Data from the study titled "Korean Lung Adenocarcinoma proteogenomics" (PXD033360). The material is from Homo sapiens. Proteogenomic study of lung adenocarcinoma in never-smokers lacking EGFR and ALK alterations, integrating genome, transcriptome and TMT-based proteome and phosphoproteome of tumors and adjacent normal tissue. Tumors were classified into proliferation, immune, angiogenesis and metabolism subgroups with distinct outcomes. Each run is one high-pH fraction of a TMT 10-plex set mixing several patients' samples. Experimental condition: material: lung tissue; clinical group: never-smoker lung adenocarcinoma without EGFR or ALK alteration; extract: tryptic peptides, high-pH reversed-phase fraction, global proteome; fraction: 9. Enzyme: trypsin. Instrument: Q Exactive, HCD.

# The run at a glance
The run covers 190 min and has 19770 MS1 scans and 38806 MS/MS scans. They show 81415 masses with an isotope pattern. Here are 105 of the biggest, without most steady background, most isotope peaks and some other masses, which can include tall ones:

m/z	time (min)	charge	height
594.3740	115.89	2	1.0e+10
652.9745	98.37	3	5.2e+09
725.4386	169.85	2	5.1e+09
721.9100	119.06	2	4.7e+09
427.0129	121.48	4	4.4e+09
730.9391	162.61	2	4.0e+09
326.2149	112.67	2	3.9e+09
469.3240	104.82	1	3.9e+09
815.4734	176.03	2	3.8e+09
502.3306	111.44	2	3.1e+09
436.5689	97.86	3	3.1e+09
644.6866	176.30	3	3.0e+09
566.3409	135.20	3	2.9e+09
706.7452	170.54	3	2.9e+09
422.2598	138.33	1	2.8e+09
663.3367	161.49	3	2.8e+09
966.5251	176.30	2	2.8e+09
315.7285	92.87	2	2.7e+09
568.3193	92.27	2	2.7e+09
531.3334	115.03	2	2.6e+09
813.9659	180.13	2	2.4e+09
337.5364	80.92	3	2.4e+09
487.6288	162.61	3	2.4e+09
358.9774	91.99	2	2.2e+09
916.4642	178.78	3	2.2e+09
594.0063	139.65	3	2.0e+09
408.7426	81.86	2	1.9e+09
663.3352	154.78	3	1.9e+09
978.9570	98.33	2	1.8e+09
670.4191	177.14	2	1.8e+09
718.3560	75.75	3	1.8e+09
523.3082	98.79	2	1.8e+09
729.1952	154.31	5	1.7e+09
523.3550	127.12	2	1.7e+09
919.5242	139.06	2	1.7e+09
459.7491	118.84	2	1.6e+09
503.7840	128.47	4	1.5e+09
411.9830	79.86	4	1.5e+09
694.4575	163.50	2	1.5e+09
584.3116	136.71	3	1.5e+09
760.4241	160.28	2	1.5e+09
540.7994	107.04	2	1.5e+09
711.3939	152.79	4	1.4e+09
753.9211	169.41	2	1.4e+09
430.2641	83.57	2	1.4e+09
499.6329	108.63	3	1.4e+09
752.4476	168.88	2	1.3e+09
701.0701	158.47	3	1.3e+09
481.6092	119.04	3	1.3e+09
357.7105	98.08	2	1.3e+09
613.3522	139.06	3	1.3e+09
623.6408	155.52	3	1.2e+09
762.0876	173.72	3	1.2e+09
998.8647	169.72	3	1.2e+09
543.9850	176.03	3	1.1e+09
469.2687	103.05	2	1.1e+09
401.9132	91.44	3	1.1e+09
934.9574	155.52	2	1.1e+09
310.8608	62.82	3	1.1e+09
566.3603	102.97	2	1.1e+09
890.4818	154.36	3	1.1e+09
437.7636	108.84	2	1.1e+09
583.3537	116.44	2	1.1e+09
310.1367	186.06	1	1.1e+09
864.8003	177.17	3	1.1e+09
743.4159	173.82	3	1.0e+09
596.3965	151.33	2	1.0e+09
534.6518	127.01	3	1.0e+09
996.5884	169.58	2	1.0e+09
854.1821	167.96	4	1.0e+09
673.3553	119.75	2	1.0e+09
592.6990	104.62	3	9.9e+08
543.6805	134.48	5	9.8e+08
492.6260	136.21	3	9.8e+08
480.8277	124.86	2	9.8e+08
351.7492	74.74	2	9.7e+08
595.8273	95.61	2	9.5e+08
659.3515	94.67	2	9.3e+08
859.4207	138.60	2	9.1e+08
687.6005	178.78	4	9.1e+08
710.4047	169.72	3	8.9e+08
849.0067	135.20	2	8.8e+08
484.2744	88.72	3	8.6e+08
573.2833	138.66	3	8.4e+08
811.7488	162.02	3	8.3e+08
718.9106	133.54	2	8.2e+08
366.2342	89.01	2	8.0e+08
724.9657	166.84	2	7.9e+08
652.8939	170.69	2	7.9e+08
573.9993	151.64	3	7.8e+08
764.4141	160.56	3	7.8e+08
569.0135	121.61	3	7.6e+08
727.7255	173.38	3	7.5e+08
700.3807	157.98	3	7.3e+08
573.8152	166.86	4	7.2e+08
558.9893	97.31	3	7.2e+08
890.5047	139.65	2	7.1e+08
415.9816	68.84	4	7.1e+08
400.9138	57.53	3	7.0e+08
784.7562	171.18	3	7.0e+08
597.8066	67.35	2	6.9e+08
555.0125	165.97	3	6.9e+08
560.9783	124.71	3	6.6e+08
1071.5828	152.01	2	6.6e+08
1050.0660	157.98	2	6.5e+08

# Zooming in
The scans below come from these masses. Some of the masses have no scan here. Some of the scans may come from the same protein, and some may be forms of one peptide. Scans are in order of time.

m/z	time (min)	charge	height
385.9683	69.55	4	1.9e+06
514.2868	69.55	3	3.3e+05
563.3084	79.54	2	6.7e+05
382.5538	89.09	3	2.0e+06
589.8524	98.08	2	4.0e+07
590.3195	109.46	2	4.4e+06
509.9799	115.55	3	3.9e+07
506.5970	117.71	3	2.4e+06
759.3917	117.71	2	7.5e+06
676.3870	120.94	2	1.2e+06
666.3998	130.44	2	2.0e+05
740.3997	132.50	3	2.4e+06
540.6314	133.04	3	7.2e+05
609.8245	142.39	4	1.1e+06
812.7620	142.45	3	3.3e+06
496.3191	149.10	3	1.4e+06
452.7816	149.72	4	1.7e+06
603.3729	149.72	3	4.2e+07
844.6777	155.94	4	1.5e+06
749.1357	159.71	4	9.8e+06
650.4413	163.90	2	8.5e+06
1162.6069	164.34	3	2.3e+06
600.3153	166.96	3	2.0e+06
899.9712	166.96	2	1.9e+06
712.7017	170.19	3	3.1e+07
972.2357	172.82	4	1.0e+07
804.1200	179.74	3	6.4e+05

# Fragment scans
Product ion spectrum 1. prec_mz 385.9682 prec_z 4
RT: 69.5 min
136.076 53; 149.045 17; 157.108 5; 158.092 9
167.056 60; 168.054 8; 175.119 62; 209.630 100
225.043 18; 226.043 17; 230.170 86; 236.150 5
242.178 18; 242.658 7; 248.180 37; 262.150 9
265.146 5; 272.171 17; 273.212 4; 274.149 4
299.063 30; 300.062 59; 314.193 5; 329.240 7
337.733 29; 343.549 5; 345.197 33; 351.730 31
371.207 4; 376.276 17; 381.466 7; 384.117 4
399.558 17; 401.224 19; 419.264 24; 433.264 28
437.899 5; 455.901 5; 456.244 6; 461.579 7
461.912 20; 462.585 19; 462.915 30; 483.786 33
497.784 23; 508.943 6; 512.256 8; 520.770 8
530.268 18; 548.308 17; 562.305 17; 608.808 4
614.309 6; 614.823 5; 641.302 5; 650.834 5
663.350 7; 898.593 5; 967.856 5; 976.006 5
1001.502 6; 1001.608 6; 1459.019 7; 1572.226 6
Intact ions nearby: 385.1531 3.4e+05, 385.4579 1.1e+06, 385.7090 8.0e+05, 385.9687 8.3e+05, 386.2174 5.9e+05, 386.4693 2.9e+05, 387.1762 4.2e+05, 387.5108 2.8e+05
Candidate peptides:
1. [+229.1629]-DK[+229.1629]YEESRR [99%]
Protein: Transforming acidic coiled-coil-containing protein 2 (TACC2, O95359)
Annotation: 136.076 (imm. Y), 157.108 (y1-H2O), 158.092 (y1-NH3), 175.119 (y1), 209.630 (y3^2), 230.170 (intact tag), 265.146 (y4-H2O^2), 274.149 (y4^2), 314.193 (y2-NH3), 345.197 (b1), 351.730 (b2^2), 381.466 (precursor-H2O^4), 399.558 (y7^3), 401.224 (y3-NH3), 433.264 (b3^2), 497.784 (b4^2), 530.268 (y4-NH3), 562.305 (b5^2)

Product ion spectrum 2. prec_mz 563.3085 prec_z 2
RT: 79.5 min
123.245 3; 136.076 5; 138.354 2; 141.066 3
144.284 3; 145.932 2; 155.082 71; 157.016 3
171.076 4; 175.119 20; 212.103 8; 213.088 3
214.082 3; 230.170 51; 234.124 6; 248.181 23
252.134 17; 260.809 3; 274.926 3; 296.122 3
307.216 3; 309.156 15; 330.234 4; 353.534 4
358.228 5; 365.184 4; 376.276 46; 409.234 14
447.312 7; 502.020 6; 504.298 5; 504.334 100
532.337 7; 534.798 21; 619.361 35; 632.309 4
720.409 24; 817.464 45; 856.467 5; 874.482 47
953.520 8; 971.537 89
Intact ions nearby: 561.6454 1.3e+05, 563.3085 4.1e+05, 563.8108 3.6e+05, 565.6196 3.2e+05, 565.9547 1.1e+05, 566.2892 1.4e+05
Candidate peptides:
1. GPPGPTDGAK[+229.1629] [99%]
Protein: Transforming acidic coiled-coil-containing protein 2 (TACC2, O95359)
Annotation: 155.082 (b2), 230.170 (intact tag), 234.124 (b3-H2O), 252.134 (b3), 309.156 (b4), 376.276 (y1), 409.234 (y6^2), 447.312 (y2), 504.334 (y3), 534.798 (y9^2), 619.361 (y4), 720.409 (y5), 817.464 (y6), 856.467 (y7-H2O), 874.482 (y7), 953.520 (y8-H2O), 971.537 (y8)

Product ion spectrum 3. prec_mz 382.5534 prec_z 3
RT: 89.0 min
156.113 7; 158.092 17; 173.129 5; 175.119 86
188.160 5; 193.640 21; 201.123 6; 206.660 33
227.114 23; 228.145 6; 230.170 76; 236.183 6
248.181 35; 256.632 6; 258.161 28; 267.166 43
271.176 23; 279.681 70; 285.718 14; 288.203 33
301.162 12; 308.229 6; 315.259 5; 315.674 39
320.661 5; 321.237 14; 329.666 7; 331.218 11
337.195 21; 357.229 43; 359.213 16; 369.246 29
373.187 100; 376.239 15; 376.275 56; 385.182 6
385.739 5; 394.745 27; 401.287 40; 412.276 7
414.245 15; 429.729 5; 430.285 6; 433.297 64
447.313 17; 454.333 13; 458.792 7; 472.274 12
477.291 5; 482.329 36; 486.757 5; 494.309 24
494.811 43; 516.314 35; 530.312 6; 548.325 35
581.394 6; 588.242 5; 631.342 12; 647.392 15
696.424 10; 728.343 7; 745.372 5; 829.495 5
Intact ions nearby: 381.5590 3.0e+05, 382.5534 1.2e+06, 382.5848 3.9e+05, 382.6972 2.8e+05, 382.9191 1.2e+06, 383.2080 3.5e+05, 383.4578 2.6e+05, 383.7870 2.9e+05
Candidate peptides:
1. [+229.1629]-ERDDILR [99%]
Protein: Vinculin (VCL, P18206)
Annotation: 158.092 (y1-NH3), 175.119 (y1), 230.170 (intact tag), 258.161 (b2^2), 271.176 (y2-NH3), 288.203 (y2), 315.674 (b3^2), 331.218 (a1), 359.213 (b1), 373.187 (b4^2), 401.287 (y3), 429.729 (b5^2), 516.314 (y4), 631.342 (y5), 728.343 (b4-NH3), 745.372 (b4)

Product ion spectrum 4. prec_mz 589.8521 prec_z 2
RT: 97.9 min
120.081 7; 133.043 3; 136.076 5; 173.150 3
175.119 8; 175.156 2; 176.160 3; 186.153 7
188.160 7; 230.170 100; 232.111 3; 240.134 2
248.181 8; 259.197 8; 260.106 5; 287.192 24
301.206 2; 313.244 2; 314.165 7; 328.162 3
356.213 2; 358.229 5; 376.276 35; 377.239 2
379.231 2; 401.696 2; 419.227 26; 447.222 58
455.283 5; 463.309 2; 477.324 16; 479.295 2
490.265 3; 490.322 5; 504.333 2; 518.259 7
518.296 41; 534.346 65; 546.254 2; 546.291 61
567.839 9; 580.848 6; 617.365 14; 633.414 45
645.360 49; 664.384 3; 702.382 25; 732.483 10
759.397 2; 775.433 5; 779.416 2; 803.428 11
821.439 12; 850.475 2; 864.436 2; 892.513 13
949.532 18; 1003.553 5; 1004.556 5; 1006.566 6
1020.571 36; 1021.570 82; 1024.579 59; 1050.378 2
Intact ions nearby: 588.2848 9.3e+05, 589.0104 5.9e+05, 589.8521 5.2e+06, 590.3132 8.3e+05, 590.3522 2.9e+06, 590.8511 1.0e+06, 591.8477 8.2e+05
Candidate peptides:
1. [+229.1629]-GC[+57.0215]VVGTK[+229.1629] [99%]
Protein: Large ribosomal subunit protein uL3 (RPL3, P39023)
Annotation: 133.043 (imm. C(cam)), 230.170 (intact tag), 232.111 (internal-C[+57.0215]V-CO), 259.197 (a1), 260.106 (internal-C[+57.0215]V), 287.192 (b1), 358.229 (y5-NH3^2), 376.276 (y1), 419.227 (a2), 447.222 (b2), 477.324 (y2), 518.296 (a3), 534.346 (y3), 546.291 (b3), 580.848 (precursor-H2O^2), 617.365 (a4), 633.414 (y4), 645.360 (b4), 702.382 (b5), 732.483 (y5), 775.433 (a6), 803.428 (b6), 892.513 (y6)

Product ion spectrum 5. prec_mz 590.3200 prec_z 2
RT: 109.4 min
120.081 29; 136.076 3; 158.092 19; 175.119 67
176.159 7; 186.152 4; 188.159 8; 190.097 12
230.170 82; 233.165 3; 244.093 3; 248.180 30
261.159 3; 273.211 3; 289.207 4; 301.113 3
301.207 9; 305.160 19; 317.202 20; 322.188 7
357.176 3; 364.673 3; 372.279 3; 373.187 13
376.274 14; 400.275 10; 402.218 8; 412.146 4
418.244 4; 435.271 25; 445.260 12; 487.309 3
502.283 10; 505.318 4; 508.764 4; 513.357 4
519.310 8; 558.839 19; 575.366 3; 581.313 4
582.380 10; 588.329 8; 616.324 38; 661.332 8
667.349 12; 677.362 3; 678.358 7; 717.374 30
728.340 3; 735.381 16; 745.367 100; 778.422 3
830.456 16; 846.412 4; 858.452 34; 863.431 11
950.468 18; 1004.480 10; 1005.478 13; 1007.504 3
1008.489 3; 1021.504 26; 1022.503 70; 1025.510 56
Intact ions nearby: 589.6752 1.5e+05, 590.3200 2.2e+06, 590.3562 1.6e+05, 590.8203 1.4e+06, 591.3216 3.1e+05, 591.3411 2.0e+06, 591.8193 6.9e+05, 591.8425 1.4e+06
Candidate peptides:
1. [+229.1629]-SQGNELFR [99%]
Protein: Sperm-associated antigen 1 (SPAG1, Q07617)
Annotation: 120.081 (imm. F), 158.092 (y1-NH3), 175.119 (y1), 230.170 (intact tag), 233.165 (internal-LF-CO), 244.093 (internal-NE), 261.159 (internal-LF), 289.207 (a1), 301.113 (internal-GNE), 305.160 (y2-NH3), 317.202 (b1), 322.188 (y2), 357.176 (internal-NEL), 418.244 (y3-NH3), 435.271 (y3), 445.260 (b2), 502.283 (b3), 581.313 (precursor-H2O^2), 588.329 (a4), 616.324 (b4), 661.332 (y5-NH3), 678.358 (y5), 717.374 (y6-H2O), 728.340 (b5-NH3), 735.381 (y6), 745.367 (b5), 830.456 (a6), 846.412 (y7-NH3), 858.452 (b6), 863.431 (y7)

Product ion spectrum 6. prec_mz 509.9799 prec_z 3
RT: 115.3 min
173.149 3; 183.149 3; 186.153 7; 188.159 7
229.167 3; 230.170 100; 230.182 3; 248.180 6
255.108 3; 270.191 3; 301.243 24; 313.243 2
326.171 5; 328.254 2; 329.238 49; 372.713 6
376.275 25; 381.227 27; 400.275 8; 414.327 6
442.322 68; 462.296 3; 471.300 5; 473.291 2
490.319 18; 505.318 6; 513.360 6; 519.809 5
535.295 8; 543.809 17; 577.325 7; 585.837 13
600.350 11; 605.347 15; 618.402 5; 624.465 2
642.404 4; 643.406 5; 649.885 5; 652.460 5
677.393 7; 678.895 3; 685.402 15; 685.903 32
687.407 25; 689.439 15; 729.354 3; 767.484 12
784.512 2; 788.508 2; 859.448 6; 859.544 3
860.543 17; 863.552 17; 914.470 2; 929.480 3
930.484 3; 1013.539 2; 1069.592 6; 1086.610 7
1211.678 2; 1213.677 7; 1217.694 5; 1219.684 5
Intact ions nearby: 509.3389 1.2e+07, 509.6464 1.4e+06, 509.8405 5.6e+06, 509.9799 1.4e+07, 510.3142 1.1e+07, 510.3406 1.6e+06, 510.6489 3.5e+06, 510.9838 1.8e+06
Candidate peptides:
1. [+229.1629]-VIPLDRDNK[+229.1629] [99%]
Protein: DNA damage-binding protein 1 (DDB1, Q16531)
Annotation: 230.170 (intact tag), 301.243 (a1), 326.171 (internal-PLD), 329.238 (b1), 372.713 (y4-NH3^2), 376.275 (y1), 381.227 (y4^2), 414.327 (a2), 442.322 (b2), 462.296 (b6^2), 473.291 (y2-NH3), 490.319 (y2), 519.809 (b7^2), 535.295 (y7-NH3^2), 543.809 (y7^2), 600.350 (y8^2), 605.347 (y3), 624.465 (a4), 652.460 (b4), 767.484 (b5), 859.448 (y5-NH3), 1069.592 (y7-NH3), 1086.610 (y7)

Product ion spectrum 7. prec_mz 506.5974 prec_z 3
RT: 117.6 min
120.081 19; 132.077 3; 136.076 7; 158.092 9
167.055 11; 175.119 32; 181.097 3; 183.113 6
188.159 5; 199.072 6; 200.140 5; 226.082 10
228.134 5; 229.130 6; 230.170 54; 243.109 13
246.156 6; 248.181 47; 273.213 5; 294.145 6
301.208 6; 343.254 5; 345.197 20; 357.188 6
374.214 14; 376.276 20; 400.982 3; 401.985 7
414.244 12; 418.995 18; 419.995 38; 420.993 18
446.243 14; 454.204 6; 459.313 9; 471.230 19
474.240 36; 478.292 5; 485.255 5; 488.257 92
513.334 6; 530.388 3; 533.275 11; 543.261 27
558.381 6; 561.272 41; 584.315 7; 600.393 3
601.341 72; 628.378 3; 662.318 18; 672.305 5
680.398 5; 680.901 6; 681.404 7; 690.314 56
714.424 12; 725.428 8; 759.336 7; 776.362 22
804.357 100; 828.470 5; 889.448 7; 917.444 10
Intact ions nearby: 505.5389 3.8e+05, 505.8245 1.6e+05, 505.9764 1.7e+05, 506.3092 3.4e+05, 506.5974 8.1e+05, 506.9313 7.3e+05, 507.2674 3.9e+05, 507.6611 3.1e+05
Candidate peptides:
1. [+229.1629]-DESENLLNQAR [99%]
Protein: Laminin subunit alpha-4 (LAMA4, Q16363)
Annotation: 158.092 (y1-NH3), 175.119 (y1), 200.140 (internal-NL-CO), 228.134 (internal-NL), 229.130 (y2-NH3), 230.170 (intact tag), 243.109 (internal-NQ), 246.156 (y2), 345.197 (b1), 357.188 (y3-NH3), 374.214 (y3), 446.243 (a2), 471.230 (y4-NH3), 474.240 (b2), 488.257 (y4), 533.275 (a3), 543.261 (b3-H2O), 561.272 (b3), 584.315 (y5-NH3), 601.341 (y5), 662.318 (a4), 672.305 (b4-H2O), 690.314 (b4), 714.424 (y6), 776.362 (a5), 804.357 (b5), 828.470 (y7), 889.448 (a6), 917.444 (b6)

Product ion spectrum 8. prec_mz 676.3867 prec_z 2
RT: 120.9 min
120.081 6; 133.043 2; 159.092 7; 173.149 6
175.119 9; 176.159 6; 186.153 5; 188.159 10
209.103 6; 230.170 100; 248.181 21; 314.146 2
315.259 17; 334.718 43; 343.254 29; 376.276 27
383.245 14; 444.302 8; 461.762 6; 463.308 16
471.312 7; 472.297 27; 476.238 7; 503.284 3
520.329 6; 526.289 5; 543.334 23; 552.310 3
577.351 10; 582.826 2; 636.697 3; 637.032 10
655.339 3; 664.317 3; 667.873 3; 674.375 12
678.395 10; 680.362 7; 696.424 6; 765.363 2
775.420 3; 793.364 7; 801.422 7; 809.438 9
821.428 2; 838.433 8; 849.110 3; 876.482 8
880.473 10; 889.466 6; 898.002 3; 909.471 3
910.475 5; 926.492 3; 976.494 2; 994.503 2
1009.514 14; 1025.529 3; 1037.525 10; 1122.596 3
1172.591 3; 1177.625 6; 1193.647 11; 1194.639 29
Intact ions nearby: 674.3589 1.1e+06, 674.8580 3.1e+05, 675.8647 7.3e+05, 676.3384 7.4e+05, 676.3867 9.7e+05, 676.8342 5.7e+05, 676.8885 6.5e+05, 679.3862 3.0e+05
Candidate peptides:
1. [+229.1629]-LEAMTNSK[+229.1629] [99%]
Protein: Vinculin (VCL, P18206)
Annotation: 230.170 (intact tag), 315.259 (a1), 343.254 (b1), 376.276 (y1), 444.302 (a2), 463.308 (y2), 472.297 (b2), 543.334 (b3), 577.351 (y3), 667.873 (precursor-NH3^2), 674.375 (b4), 678.395 (y4), 775.420 (b5), 809.438 (y5), 880.473 (y6), 889.466 (b6), 976.494 (b7), 1009.514 (y7)

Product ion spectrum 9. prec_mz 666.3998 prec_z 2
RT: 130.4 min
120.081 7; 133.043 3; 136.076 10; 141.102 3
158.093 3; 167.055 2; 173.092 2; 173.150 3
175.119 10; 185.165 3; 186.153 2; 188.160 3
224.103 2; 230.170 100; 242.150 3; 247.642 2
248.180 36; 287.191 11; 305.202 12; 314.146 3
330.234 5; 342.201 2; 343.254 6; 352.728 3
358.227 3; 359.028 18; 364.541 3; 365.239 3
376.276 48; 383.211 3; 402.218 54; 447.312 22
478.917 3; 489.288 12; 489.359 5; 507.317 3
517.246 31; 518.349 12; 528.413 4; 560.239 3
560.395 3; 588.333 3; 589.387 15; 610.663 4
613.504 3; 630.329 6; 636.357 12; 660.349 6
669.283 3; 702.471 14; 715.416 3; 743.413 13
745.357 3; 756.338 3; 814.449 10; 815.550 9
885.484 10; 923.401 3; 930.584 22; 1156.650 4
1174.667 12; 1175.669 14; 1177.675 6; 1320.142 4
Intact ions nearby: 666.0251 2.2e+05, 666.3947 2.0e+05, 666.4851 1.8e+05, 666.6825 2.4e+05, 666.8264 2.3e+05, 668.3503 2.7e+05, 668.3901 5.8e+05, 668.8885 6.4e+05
Candidate peptides:
1. [+229.1629]-GN[+0.9840]DIIAAAK[+229.1629] [99%]
Protein: Vinculin (VCL, P18206)
Annotation: 230.170 (intact tag), 287.191 (b1), 342.201 (internal-DII), 376.276 (y1), 402.218 (b2), 447.312 (y2), 517.246 (b3), 518.349 (y3), 589.387 (y4), 630.329 (b4), 702.471 (y5), 715.416 (a5), 743.413 (b5), 814.449 (b6), 815.550 (y6), 885.484 (b7), 930.584 (y7)

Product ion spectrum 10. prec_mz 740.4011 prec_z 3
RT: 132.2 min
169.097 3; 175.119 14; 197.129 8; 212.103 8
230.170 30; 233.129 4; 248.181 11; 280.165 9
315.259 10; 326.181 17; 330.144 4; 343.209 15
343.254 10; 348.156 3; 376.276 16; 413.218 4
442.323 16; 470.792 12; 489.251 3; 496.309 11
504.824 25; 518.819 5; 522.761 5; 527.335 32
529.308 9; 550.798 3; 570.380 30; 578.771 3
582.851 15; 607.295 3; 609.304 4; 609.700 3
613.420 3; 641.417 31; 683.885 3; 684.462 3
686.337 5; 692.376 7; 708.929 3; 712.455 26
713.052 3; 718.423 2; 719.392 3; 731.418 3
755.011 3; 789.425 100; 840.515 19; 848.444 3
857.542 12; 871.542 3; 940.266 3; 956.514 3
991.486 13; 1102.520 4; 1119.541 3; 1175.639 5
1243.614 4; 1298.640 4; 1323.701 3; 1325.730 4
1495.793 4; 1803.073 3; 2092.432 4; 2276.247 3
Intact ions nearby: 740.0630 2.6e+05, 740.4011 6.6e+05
Candidate peptides:
1. [+229.1629]-LVQAAQM[+15.9949]LQSDPYSVPAR [90%]
Protein: Vinculin (VCL, P18206)
Annotation: 169.097 (internal-PA), 175.119 (y1), 197.129 (internal-VP), 230.170 (intact tag), 315.259 (a1), 326.181 (y3-NH3), 330.144 (internal-PYS-H2O), 343.209 (y3), 343.254 (b1), 348.156 (internal-PYS), 442.323 (b2), 529.308 (y5), 570.380 (b3), 613.420 (a4), 641.417 (b4), 684.462 (a5), 692.376 (y6), 712.455 (b5), 789.425 (y7), 840.515 (b6), 991.486 (y9), 1102.520 (y10-NH3), 1119.541 (y10)

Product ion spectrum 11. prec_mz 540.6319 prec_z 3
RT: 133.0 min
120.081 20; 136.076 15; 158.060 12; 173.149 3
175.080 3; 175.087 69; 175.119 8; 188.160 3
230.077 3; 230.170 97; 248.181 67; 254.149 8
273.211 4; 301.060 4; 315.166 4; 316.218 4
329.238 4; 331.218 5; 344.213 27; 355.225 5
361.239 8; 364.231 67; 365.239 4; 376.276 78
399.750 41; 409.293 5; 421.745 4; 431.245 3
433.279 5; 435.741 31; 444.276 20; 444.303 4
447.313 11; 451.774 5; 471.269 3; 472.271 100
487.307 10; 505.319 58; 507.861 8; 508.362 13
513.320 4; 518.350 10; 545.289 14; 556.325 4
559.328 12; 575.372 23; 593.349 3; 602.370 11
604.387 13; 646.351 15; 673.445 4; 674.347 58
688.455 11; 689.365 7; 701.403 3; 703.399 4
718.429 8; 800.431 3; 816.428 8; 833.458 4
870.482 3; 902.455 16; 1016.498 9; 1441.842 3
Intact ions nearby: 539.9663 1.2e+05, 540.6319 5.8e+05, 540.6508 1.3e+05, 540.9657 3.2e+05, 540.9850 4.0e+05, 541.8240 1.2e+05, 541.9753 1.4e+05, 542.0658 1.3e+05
Candidate peptides:
1. [+229.1629]-NQW[+15.9949]IDNVEK[+229.1629] [90%]
Protein: Vinculin (VCL, P18206)
Annotation: 230.170 (intact tag), 316.218 (a1), 344.213 (b1), 376.276 (y1), 444.276 (a2), 472.271 (b2), 487.307 (y2-H2O), 505.319 (y2), 604.387 (y3), 646.351 (a3), 674.347 (b3), 701.403 (y4-NH3), 718.429 (y4), 816.428 (y5-NH3), 833.458 (y5), 902.455 (b5), 1016.498 (b6)

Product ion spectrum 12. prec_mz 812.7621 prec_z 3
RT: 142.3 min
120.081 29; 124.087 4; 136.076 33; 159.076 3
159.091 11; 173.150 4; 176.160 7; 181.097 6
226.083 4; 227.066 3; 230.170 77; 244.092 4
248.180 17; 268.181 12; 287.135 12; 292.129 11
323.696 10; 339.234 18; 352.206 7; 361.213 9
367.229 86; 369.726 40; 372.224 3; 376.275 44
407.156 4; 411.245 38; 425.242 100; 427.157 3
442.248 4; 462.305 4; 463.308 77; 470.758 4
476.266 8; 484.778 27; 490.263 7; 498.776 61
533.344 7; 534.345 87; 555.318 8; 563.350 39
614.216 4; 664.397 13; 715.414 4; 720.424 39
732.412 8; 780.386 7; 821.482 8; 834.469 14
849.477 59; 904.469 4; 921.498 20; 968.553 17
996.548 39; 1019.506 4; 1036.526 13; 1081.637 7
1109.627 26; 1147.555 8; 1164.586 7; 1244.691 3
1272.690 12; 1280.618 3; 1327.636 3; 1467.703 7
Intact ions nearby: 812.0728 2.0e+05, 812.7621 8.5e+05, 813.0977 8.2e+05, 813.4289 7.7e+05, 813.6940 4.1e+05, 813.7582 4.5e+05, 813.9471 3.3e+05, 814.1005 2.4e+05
Candidate peptides:
1. [+229.1629]-HPVTGQFLYQDSNWASK[+229.1629] [99%]
Protein: Transferrin receptor protein 1 (TFRC, P02786)
Annotation: 120.081 (imm. F), 136.076 (imm. Y), 159.076 (internal-TG), 159.091 (imm. W), 230.170 (intact tag), 244.092 (internal-QD), 287.135 (internal-TGQ), 292.129 (internal-YQ), 323.696 (b4-H2O^2), 339.234 (a1), 352.206 (b5-H2O^2), 361.213 (b5^2), 367.229 (b1), 376.275 (y1), 407.156 (internal-YQD), 425.242 (b6^2), 463.308 (y2), 490.263 (b7-NH3^2), 498.776 (b7^2), 534.345 (y3), 555.318 (b8^2), 563.350 (b3), 664.397 (b4), 720.424 (y4), 821.482 (a6), 834.469 (y5), 849.477 (b6), 904.469 (y6-NH3), 921.498 (y6), 968.553 (a7), 996.548 (b7), 1019.506 (y7-NH3), 1036.526 (y7), 1081.637 (a8), 1109.627 (b8), 1147.555 (y8-NH3), 1164.586 (y8), 1244.691 (a9), 1272.690 (b9), 1327.636 (y9)

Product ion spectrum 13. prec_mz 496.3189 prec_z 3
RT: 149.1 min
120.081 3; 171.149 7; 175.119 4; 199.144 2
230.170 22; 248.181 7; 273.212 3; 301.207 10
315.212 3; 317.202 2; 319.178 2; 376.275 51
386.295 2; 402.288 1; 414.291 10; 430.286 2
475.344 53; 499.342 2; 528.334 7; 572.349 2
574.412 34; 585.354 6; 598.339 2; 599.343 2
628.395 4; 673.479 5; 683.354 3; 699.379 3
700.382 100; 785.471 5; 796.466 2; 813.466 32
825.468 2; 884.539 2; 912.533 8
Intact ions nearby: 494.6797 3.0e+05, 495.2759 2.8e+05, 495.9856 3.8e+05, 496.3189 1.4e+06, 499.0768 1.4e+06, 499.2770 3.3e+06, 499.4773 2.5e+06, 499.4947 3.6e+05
Candidate peptides:
1. [+229.1629]-ALNGDLVVVK[+229.1629] isolated at M+1 [99%]
Protein: DIS3-like exonuclease 2 (DIS3L2, Q8IYB7)
Annotation: 171.149 (internal-VV-CO), 199.144 (internal-VV), 230.170 (intact tag), 273.212 (a1), 301.207 (b1), 376.275 (y1), 386.295 (a2), 414.291 (b2), 475.344 (y2), 528.334 (b3), 574.412 (y3), 585.354 (b4), 673.479 (y4), 683.354 (b5-NH3), 700.382 (b5), 785.471 (a6), 813.466 (b6), 884.539 (a7), 912.533 (b7)

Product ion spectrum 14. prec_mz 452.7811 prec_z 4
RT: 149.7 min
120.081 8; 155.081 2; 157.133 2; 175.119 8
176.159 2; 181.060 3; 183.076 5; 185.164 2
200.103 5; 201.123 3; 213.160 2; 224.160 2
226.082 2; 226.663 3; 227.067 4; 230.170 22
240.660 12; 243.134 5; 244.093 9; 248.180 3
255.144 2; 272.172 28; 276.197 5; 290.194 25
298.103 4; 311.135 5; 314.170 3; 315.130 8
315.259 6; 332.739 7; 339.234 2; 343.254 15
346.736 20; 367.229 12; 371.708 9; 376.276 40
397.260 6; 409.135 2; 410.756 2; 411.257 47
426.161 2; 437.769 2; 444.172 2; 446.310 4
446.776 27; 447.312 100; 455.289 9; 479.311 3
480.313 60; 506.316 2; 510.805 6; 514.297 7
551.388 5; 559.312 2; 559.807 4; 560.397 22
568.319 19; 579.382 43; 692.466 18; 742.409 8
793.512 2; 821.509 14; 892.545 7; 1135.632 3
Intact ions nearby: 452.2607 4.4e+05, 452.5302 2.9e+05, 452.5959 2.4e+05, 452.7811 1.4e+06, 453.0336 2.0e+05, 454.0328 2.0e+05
Candidate peptides:
1. [+229.1629]-IHVLEAQDLIAK[+229.1629] [99%]
Protein: Extended synaptotagmin-1 (ESYT1, Q9BSJ8)
Annotation: 185.164 (internal-VL-CO), 200.103 (internal-AQ), 213.160 (internal-VL), 224.160 (y2^2), 230.170 (intact tag), 240.660 (b2^2), 243.134 (internal-LE), 244.093 (internal-QD), 290.194 (b3^2), 314.170 (internal-LEA), 315.130 (internal-AQD), 315.259 (a1), 343.254 (b1), 346.736 (b4^2), 376.276 (y1), 411.257 (b5^2), 437.769 (b6-H2O^2), 444.172 (internal-EAQD), 446.776 (b6^2), 447.312 (y2), 480.313 (b2), 510.805 (b7^2), 551.388 (a3), 559.312 (b8-H2O^2), 559.807 (b8-NH3^2), 560.397 (y3), 568.319 (b8^2), 579.382 (b3), 692.466 (b4), 793.512 (a5), 821.509 (b5), 892.545 (b6), 1135.632 (b8)

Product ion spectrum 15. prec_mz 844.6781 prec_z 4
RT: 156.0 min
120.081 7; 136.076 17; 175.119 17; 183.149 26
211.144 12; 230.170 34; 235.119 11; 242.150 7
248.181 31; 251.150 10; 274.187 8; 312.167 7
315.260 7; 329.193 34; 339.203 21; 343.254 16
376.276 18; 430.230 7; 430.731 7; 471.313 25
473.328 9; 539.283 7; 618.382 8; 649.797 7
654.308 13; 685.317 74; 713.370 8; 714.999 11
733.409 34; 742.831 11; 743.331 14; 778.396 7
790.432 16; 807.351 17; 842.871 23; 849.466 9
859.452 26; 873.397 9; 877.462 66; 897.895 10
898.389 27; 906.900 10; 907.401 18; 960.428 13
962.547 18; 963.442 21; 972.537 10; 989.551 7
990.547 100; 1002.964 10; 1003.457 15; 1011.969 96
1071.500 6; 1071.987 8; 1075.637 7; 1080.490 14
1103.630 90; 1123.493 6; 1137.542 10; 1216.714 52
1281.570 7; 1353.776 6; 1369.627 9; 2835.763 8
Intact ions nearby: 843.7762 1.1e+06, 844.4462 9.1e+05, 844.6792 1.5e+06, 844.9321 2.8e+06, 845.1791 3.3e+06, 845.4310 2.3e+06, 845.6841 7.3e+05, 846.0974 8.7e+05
Candidate peptides:
1. [+229.1629]-LQFDGSLIIHPLQAEDAGTYSC[+57.0215]GSTRPGR [99%]
Protein: Papilin (PAPLN, O95428)
Annotation: 120.081 (imm. F), 136.076 (imm. Y), 175.119 (y1), 183.149 (internal-PL-CO), 211.144 (internal-PL), 230.170 (intact tag), 235.119 (internal-HP), 242.150 (internal-LQ), 251.150 (internal-IH), 312.167 (y3-NH3), 315.260 (a1), 329.193 (y3), 339.203 (internal-PLQ), 343.254 (b1), 471.313 (b2), 539.283 (internal-PLQAE), 618.382 (b3), 649.797 (y12^2), 654.308 (internal-PLQAED), 685.317 (y13^2), 713.370 (y7-NH3), 733.409 (b4), 742.831 (y14^2), 743.331 (y14^2 M+1), 790.432 (b5), 807.351 (y15^2), 842.871 (y16^2), 849.466 (a6), 859.452 (b6-H2O), 873.397 (y8-NH3), 877.462 (b6), 897.895 (y17-H2O^2), 898.389 (y17-NH3^2), 906.900 (y17^2), 907.401 (y17^2 M+1), 960.428 (y9-NH3), 962.547 (a7), 963.442 (y18^2), 972.537 (b7-H2O), 990.547 (b7), 1002.964 (y19-H2O^2), 1003.457 (y19-NH3^2), 1011.969 (y19^2), 1071.500 (y20-H2O^2), 1071.987 (y20-NH3^2), 1075.637 (a8), 1080.490 (y20^2), 1103.630 (b8), 1123.493 (y10-NH3), 1216.714 (b9), 1281.570 (y12-NH3), 1353.776 (b10), 1369.627 (y13)

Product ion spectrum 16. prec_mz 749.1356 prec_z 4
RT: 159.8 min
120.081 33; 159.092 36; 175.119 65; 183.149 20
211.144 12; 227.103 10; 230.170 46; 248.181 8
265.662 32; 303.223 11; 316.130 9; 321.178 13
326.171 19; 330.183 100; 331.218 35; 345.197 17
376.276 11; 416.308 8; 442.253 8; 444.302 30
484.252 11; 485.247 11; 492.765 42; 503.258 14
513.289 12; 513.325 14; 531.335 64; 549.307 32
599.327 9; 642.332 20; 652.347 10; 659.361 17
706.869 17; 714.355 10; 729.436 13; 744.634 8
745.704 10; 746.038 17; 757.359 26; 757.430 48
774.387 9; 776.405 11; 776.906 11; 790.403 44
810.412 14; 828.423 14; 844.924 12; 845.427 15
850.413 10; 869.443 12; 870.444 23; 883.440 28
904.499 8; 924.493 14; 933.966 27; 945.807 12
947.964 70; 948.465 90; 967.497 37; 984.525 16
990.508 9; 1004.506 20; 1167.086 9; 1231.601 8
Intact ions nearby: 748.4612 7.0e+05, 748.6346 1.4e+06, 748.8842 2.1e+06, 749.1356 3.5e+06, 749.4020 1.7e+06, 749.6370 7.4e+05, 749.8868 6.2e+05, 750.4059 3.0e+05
Candidate peptides:
1. [+229.1629]-TLSPEFNERFEWELPLDEAQRR isolated at M+2 [99%]
Protein: Extended synaptotagmin-1 (ESYT1, Q9BSJ8)
Annotation: 120.081 (imm. F), 159.092 (imm. W), 175.119 (y1), 183.149 (internal-LP-CO), 211.144 (internal-LP), 227.103 (internal-PE), 230.170 (intact tag), 265.662 (y4^2), 303.223 (a1), 316.130 (internal-EW), 321.178 (y5-H2O^2), 326.171 (internal-PLD), 330.183 (y5^2), 331.218 (b1), 416.308 (a2), 442.253 (y3-NH3), 444.302 (b2), 484.252 (y8-NH3^2), 485.247 (internal-EAQR), 492.765 (y8^2), 513.289 (y4-NH3), 513.325 (b3-H2O), 531.335 (b3), 549.307 (y9^2), 642.332 (y5-NH3), 652.347 (b9^2), 659.361 (y5), 706.869 (y11^2), 729.436 (a5), 745.704 (y17^3), 746.038 (y17^3 M+1), 757.359 (y6-NH3), 757.430 (b5), 774.387 (y6), 790.403 (b11^2), 844.924 (y13^2), 845.427 (y13^2 M+1), 870.444 (y7-NH3), 883.440 (b12^2), 904.499 (b6), 947.964 (b13^2), 948.465 (b13^2 M+1), 967.497 (y8-NH3), 984.525 (y8), 1004.506 (b14^2), 1167.086 (b17^2), 1231.601 (b18^2)

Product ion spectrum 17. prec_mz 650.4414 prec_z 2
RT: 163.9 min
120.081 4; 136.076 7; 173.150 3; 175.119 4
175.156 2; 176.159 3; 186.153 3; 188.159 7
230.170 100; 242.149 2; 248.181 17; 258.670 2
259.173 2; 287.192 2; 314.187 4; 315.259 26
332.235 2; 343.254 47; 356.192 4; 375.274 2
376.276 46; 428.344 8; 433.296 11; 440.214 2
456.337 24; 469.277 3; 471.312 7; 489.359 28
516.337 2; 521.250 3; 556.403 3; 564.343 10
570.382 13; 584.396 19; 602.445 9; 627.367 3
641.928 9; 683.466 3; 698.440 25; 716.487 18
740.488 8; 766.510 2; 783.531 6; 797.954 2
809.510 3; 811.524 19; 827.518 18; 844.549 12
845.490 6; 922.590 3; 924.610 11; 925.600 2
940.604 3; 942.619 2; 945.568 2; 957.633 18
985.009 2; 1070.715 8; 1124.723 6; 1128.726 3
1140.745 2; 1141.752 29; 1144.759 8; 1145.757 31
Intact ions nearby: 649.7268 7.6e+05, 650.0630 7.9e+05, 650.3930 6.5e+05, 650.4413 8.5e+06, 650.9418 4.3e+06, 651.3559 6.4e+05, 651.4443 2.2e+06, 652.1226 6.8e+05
Candidate peptides:
1. [+229.1629]-LLQQVLK[+229.1629] [50%]
2. something else [50%]
Protein: Kelch domain-containing protein 1 (KLHDC1, Q8N7A1), if the peptide is right
Annotation: 230.170 (intact tag), 242.149 (internal-LQ), 315.259 (a1), 343.254 (b1), 356.192 (internal-QQV), 376.276 (y1), 428.344 (a2), 456.337 (b2), 469.277 (internal-LQQV), 489.359 (y2), 556.403 (a3), 584.396 (b3), 641.928 (precursor-NH3^2), 716.487 (y4), 783.531 (a5), 811.524 (b5), 827.518 (y5-NH3), 844.549 (y5), 924.610 (b6), 940.604 (y6-NH3), 957.633 (y6)

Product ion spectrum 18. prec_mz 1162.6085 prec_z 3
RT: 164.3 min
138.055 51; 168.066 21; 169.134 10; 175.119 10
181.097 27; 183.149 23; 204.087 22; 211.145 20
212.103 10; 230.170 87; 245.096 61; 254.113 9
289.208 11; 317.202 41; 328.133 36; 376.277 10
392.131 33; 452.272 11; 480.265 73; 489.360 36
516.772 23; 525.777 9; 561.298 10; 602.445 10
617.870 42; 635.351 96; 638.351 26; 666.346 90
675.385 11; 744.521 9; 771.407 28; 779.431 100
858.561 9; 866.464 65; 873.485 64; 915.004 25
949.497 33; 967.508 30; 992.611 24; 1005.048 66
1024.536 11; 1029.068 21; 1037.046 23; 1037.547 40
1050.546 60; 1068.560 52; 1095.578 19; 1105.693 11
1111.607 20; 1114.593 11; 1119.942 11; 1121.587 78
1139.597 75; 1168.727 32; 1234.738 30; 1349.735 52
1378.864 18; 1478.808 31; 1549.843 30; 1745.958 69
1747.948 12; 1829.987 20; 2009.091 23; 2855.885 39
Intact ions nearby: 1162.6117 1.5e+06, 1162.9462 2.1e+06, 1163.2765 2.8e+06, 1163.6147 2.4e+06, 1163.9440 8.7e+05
Candidate peptides:
1. [+229.1629]-SYWLSTTAPLPM[+15.9949]M[+15.9949]PVAEDEIK[+229.1629]PYISR [99%]
Protein: Collagen alpha-2(IV) chain (COL4A2, P08572)
Annotation: 175.119 (y1), 183.149 (internal-PL-CO), 211.145 (internal-PL), 230.170 (intact tag), 245.096 (internal-PM[+15.9949]), 289.208 (a1), 317.202 (b1), 392.131 (internal-PM[+15.9949]M[+15.9949]), 452.272 (a2), 480.265 (b2), 617.870 (y8^2), 635.351 (y5), 638.351 (a3), 666.346 (b3), 675.385 (y9^2), 779.431 (b4), 866.464 (b5), 873.485 (y13^2), 949.497 (b6-H2O), 967.508 (b6), 992.611 (y6), 1050.546 (b7-H2O), 1068.560 (b7), 1105.693 (y7), 1121.587 (b8-H2O), 1139.597 (b8), 1234.738 (y8), 1349.735 (b10), 1478.808 (y10), 1549.843 (y11), 1745.958 (y13)

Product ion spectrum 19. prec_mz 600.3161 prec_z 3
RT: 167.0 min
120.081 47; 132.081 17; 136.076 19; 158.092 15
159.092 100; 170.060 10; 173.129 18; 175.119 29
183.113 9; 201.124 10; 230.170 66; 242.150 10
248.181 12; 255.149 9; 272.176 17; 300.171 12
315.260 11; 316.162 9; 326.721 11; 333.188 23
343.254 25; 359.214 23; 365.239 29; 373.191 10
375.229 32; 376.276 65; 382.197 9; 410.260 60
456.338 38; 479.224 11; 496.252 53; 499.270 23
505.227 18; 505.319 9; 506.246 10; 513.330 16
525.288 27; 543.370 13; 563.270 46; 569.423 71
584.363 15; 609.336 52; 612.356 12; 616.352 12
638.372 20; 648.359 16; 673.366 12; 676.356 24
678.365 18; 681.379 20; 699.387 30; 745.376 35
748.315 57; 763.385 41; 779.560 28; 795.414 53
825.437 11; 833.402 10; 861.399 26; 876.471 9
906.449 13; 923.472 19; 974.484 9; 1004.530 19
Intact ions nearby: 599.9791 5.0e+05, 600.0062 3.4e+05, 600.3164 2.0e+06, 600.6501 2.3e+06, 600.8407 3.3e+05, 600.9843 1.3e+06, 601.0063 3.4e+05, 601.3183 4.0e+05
Candidate peptides:
1. [+229.1629]-EM[+15.9949]GLSLQWLYSAR [99%]
Protein: Transferrin receptor protein 1 (TFRC, P02786)
Annotation: 136.076 (imm. Y), 158.092 (y1-NH3), 159.092 (imm. W), 175.119 (y1), 230.170 (intact tag), 316.162 (y3-NH3), 333.188 (y3), 359.214 (b1), 479.224 (y4-NH3), 496.252 (y4), 499.270 (b3-CH4SO), 506.246 (b2), 563.270 (b3), 609.336 (y5), 612.356 (b4-CH4SO), 648.359 (a4), 676.356 (b4), 699.387 (b5-CH4SO), 745.376 (b5-H2O), 763.385 (b5), 795.414 (y6), 876.471 (b6), 906.449 (y7-NH3), 923.472 (y7), 1004.530 (b7)

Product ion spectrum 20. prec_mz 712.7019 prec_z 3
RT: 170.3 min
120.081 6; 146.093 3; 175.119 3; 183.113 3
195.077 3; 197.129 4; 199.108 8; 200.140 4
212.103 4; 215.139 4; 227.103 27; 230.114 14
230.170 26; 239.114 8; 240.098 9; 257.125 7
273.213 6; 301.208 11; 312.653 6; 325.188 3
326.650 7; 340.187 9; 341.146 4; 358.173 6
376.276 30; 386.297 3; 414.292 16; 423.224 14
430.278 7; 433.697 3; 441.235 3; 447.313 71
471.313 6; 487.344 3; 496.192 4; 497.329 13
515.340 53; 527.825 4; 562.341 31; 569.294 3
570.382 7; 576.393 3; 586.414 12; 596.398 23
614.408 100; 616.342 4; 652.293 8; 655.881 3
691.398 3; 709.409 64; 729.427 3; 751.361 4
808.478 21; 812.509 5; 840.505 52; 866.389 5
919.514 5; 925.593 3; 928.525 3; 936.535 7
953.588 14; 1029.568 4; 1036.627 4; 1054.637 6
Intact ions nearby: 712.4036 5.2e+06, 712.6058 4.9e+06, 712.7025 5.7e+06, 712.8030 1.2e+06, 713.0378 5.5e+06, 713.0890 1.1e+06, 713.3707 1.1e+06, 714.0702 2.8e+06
Candidate peptides:
1. [+229.1629]-C[+47.9847]DRVDQLTAQLADLAAR [40%]
2. something else [60%]
Protein: Vinculin (VCL, P18206), if the peptide is right
Annotation: 175.119 (y1), 230.170 (intact tag), 326.650 (b3^2), 430.278 (y4), 433.697 (b5^2), 496.192 (b2), 616.342 (y6), 652.293 (b3), 729.427 (y7), 751.361 (b4), 866.389 (b5), 928.525 (y9), 1029.568 (y10)

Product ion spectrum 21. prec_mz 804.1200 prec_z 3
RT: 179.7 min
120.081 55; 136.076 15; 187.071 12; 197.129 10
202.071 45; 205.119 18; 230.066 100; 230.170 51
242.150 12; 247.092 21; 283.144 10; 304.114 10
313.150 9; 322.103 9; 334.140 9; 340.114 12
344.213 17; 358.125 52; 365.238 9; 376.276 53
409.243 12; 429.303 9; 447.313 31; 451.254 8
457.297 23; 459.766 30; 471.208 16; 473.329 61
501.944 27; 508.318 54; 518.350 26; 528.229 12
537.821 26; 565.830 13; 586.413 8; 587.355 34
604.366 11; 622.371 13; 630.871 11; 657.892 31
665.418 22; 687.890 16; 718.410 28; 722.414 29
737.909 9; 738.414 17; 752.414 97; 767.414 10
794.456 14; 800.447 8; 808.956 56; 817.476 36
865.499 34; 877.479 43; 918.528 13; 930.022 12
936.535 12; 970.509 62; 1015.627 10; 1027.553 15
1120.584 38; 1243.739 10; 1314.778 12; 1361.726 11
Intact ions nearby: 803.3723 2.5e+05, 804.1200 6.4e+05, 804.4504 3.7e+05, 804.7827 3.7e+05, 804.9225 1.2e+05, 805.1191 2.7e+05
Candidate peptides:
1. [+229.1629]-FVQNVTSDLQLAAEFAAK[+229.1629] [99%]
Protein: Forkhead box protein K1 (FOXK1, P85037)
Annotation: 120.081 (imm. F), 230.170 (intact tag), 304.114 (internal-TSD), 376.276 (y1), 429.303 (y2-H2O), 447.313 (y2), 459.766 (y7-H2O^2), 518.350 (y3), 604.366 (b3), 665.418 (y4), 718.410 (b4), 737.909 (y12-H2O^2), 794.456 (y5), 800.447 (b5-NH3), 817.476 (b5), 865.499 (y6), 918.528 (b6), 936.535 (y7), 1120.584 (b8), 1361.726 (b10)

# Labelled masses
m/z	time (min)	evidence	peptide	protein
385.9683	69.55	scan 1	[+229.1629]-DK[+229.1629]YEESRR	TACC2
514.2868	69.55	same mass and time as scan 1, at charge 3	[+229.1629]-DK[+229.1629]YEESRR	TACC2
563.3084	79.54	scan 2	GPPGPTDGAK[+229.1629]	TACC2
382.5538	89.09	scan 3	[+229.1629]-ERDDILR	VCL
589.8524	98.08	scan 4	[+229.1629]-GC[+57.0215]VVGTK[+229.1629]	RPL3
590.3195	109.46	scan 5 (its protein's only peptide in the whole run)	[+229.1629]-SQGNELFR	SPAG1 (rests on one peptide)
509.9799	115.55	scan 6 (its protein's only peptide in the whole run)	[+229.1629]-VIPLDRDNK[+229.1629]	DDB1 (rests on one peptide)
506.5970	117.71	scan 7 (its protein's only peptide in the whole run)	[+229.1629]-DESENLLNQAR	LAMA4 (rests on one peptide)
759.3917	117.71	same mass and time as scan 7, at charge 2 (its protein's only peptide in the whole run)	[+229.1629]-DESENLLNQAR	LAMA4 (rests on one peptide)
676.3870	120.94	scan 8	[+229.1629]-LEAMTNSK[+229.1629]	VCL
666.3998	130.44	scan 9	[+229.1629]-GN[+0.9840]DIIAAAK[+229.1629]	VCL
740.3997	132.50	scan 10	[+229.1629]-LVQAAQM[+15.9949]LQSDPYSVPAR	VCL
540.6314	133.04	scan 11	[+229.1629]-NQW[+15.9949]IDNVEK[+229.1629]	VCL
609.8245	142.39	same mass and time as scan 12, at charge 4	[+229.1629]-HPVTGQFLYQDSNWASK[+229.1629]	TFRC
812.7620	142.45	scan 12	[+229.1629]-HPVTGQFLYQDSNWASK[+229.1629]	TFRC
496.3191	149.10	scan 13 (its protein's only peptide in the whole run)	[+229.1629]-ALNGDLVVVK[+229.1629] isolated at M+1	DIS3L2 (rests on one peptide)
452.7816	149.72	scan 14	[+229.1629]-IHVLEAQDLIAK[+229.1629]	ESYT1
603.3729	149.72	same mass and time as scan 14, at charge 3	[+229.1629]-IHVLEAQDLIAK[+229.1629]	ESYT1
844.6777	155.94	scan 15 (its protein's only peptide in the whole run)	[+229.1629]-LQFDGSLIIHPLQAEDAGTYSC[+57.0215]GSTRPGR	PAPLN (rests on one peptide)
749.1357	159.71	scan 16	[+229.1629]-TLSPEFNERFEWELPLDEAQRR isolated at M+2	ESYT1
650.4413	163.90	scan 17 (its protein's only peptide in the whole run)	[+229.1629]-LLQQVLK[+229.1629] (uncertain)	KLHDC1, if the peptide is right (rests on one peptide)
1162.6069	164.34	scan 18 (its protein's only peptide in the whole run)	[+229.1629]-SYWLSTTAPLPM[+15.9949]M[+15.9949]PVAEDEIK[+229.1629]PYISR	COL4A2 (rests on one peptide)
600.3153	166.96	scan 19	[+229.1629]-EM[+15.9949]GLSLQWLYSAR	TFRC
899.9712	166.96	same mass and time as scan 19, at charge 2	[+229.1629]-EM[+15.9949]GLSLQWLYSAR	TFRC
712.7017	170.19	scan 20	[+229.1629]-C[+47.9847]DRVDQLTAQLADLAAR (only a guess)	VCL, if the peptide is right
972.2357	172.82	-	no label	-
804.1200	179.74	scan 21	[+229.1629]-FVQNVTSDLQLAAEFAAK[+229.1629]	FOXK1

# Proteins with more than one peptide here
- Scans 1 and 2: 2 peptides of Transforming acidic coiled-coil-containing protein 2 (TACC2, O95359). These scans cover residues 545-554 and 2770-2777 of its 2948 residues.
- Scans 3, 8, 9, 10 and 11: 5 peptides of Vinculin (VCL, P18206). These scans cover residues 88-105, 374-381, 427-433, 700-708 and 984-992 of its 1134 residues. Scan 20 may belong here too.
- Scans 12 and 19: 2 peptides of Transferrin receptor protein 1 (TFRC, P02786). These scans cover residues 515-531 and 634-646 of its 760 residues.
- Scans 14 and 16: 2 peptides of Extended synaptotagmin-1 (ESYT1, Q9BSJ8). These scans cover residues 651-662 and 1032-1053 of its 1104 residues.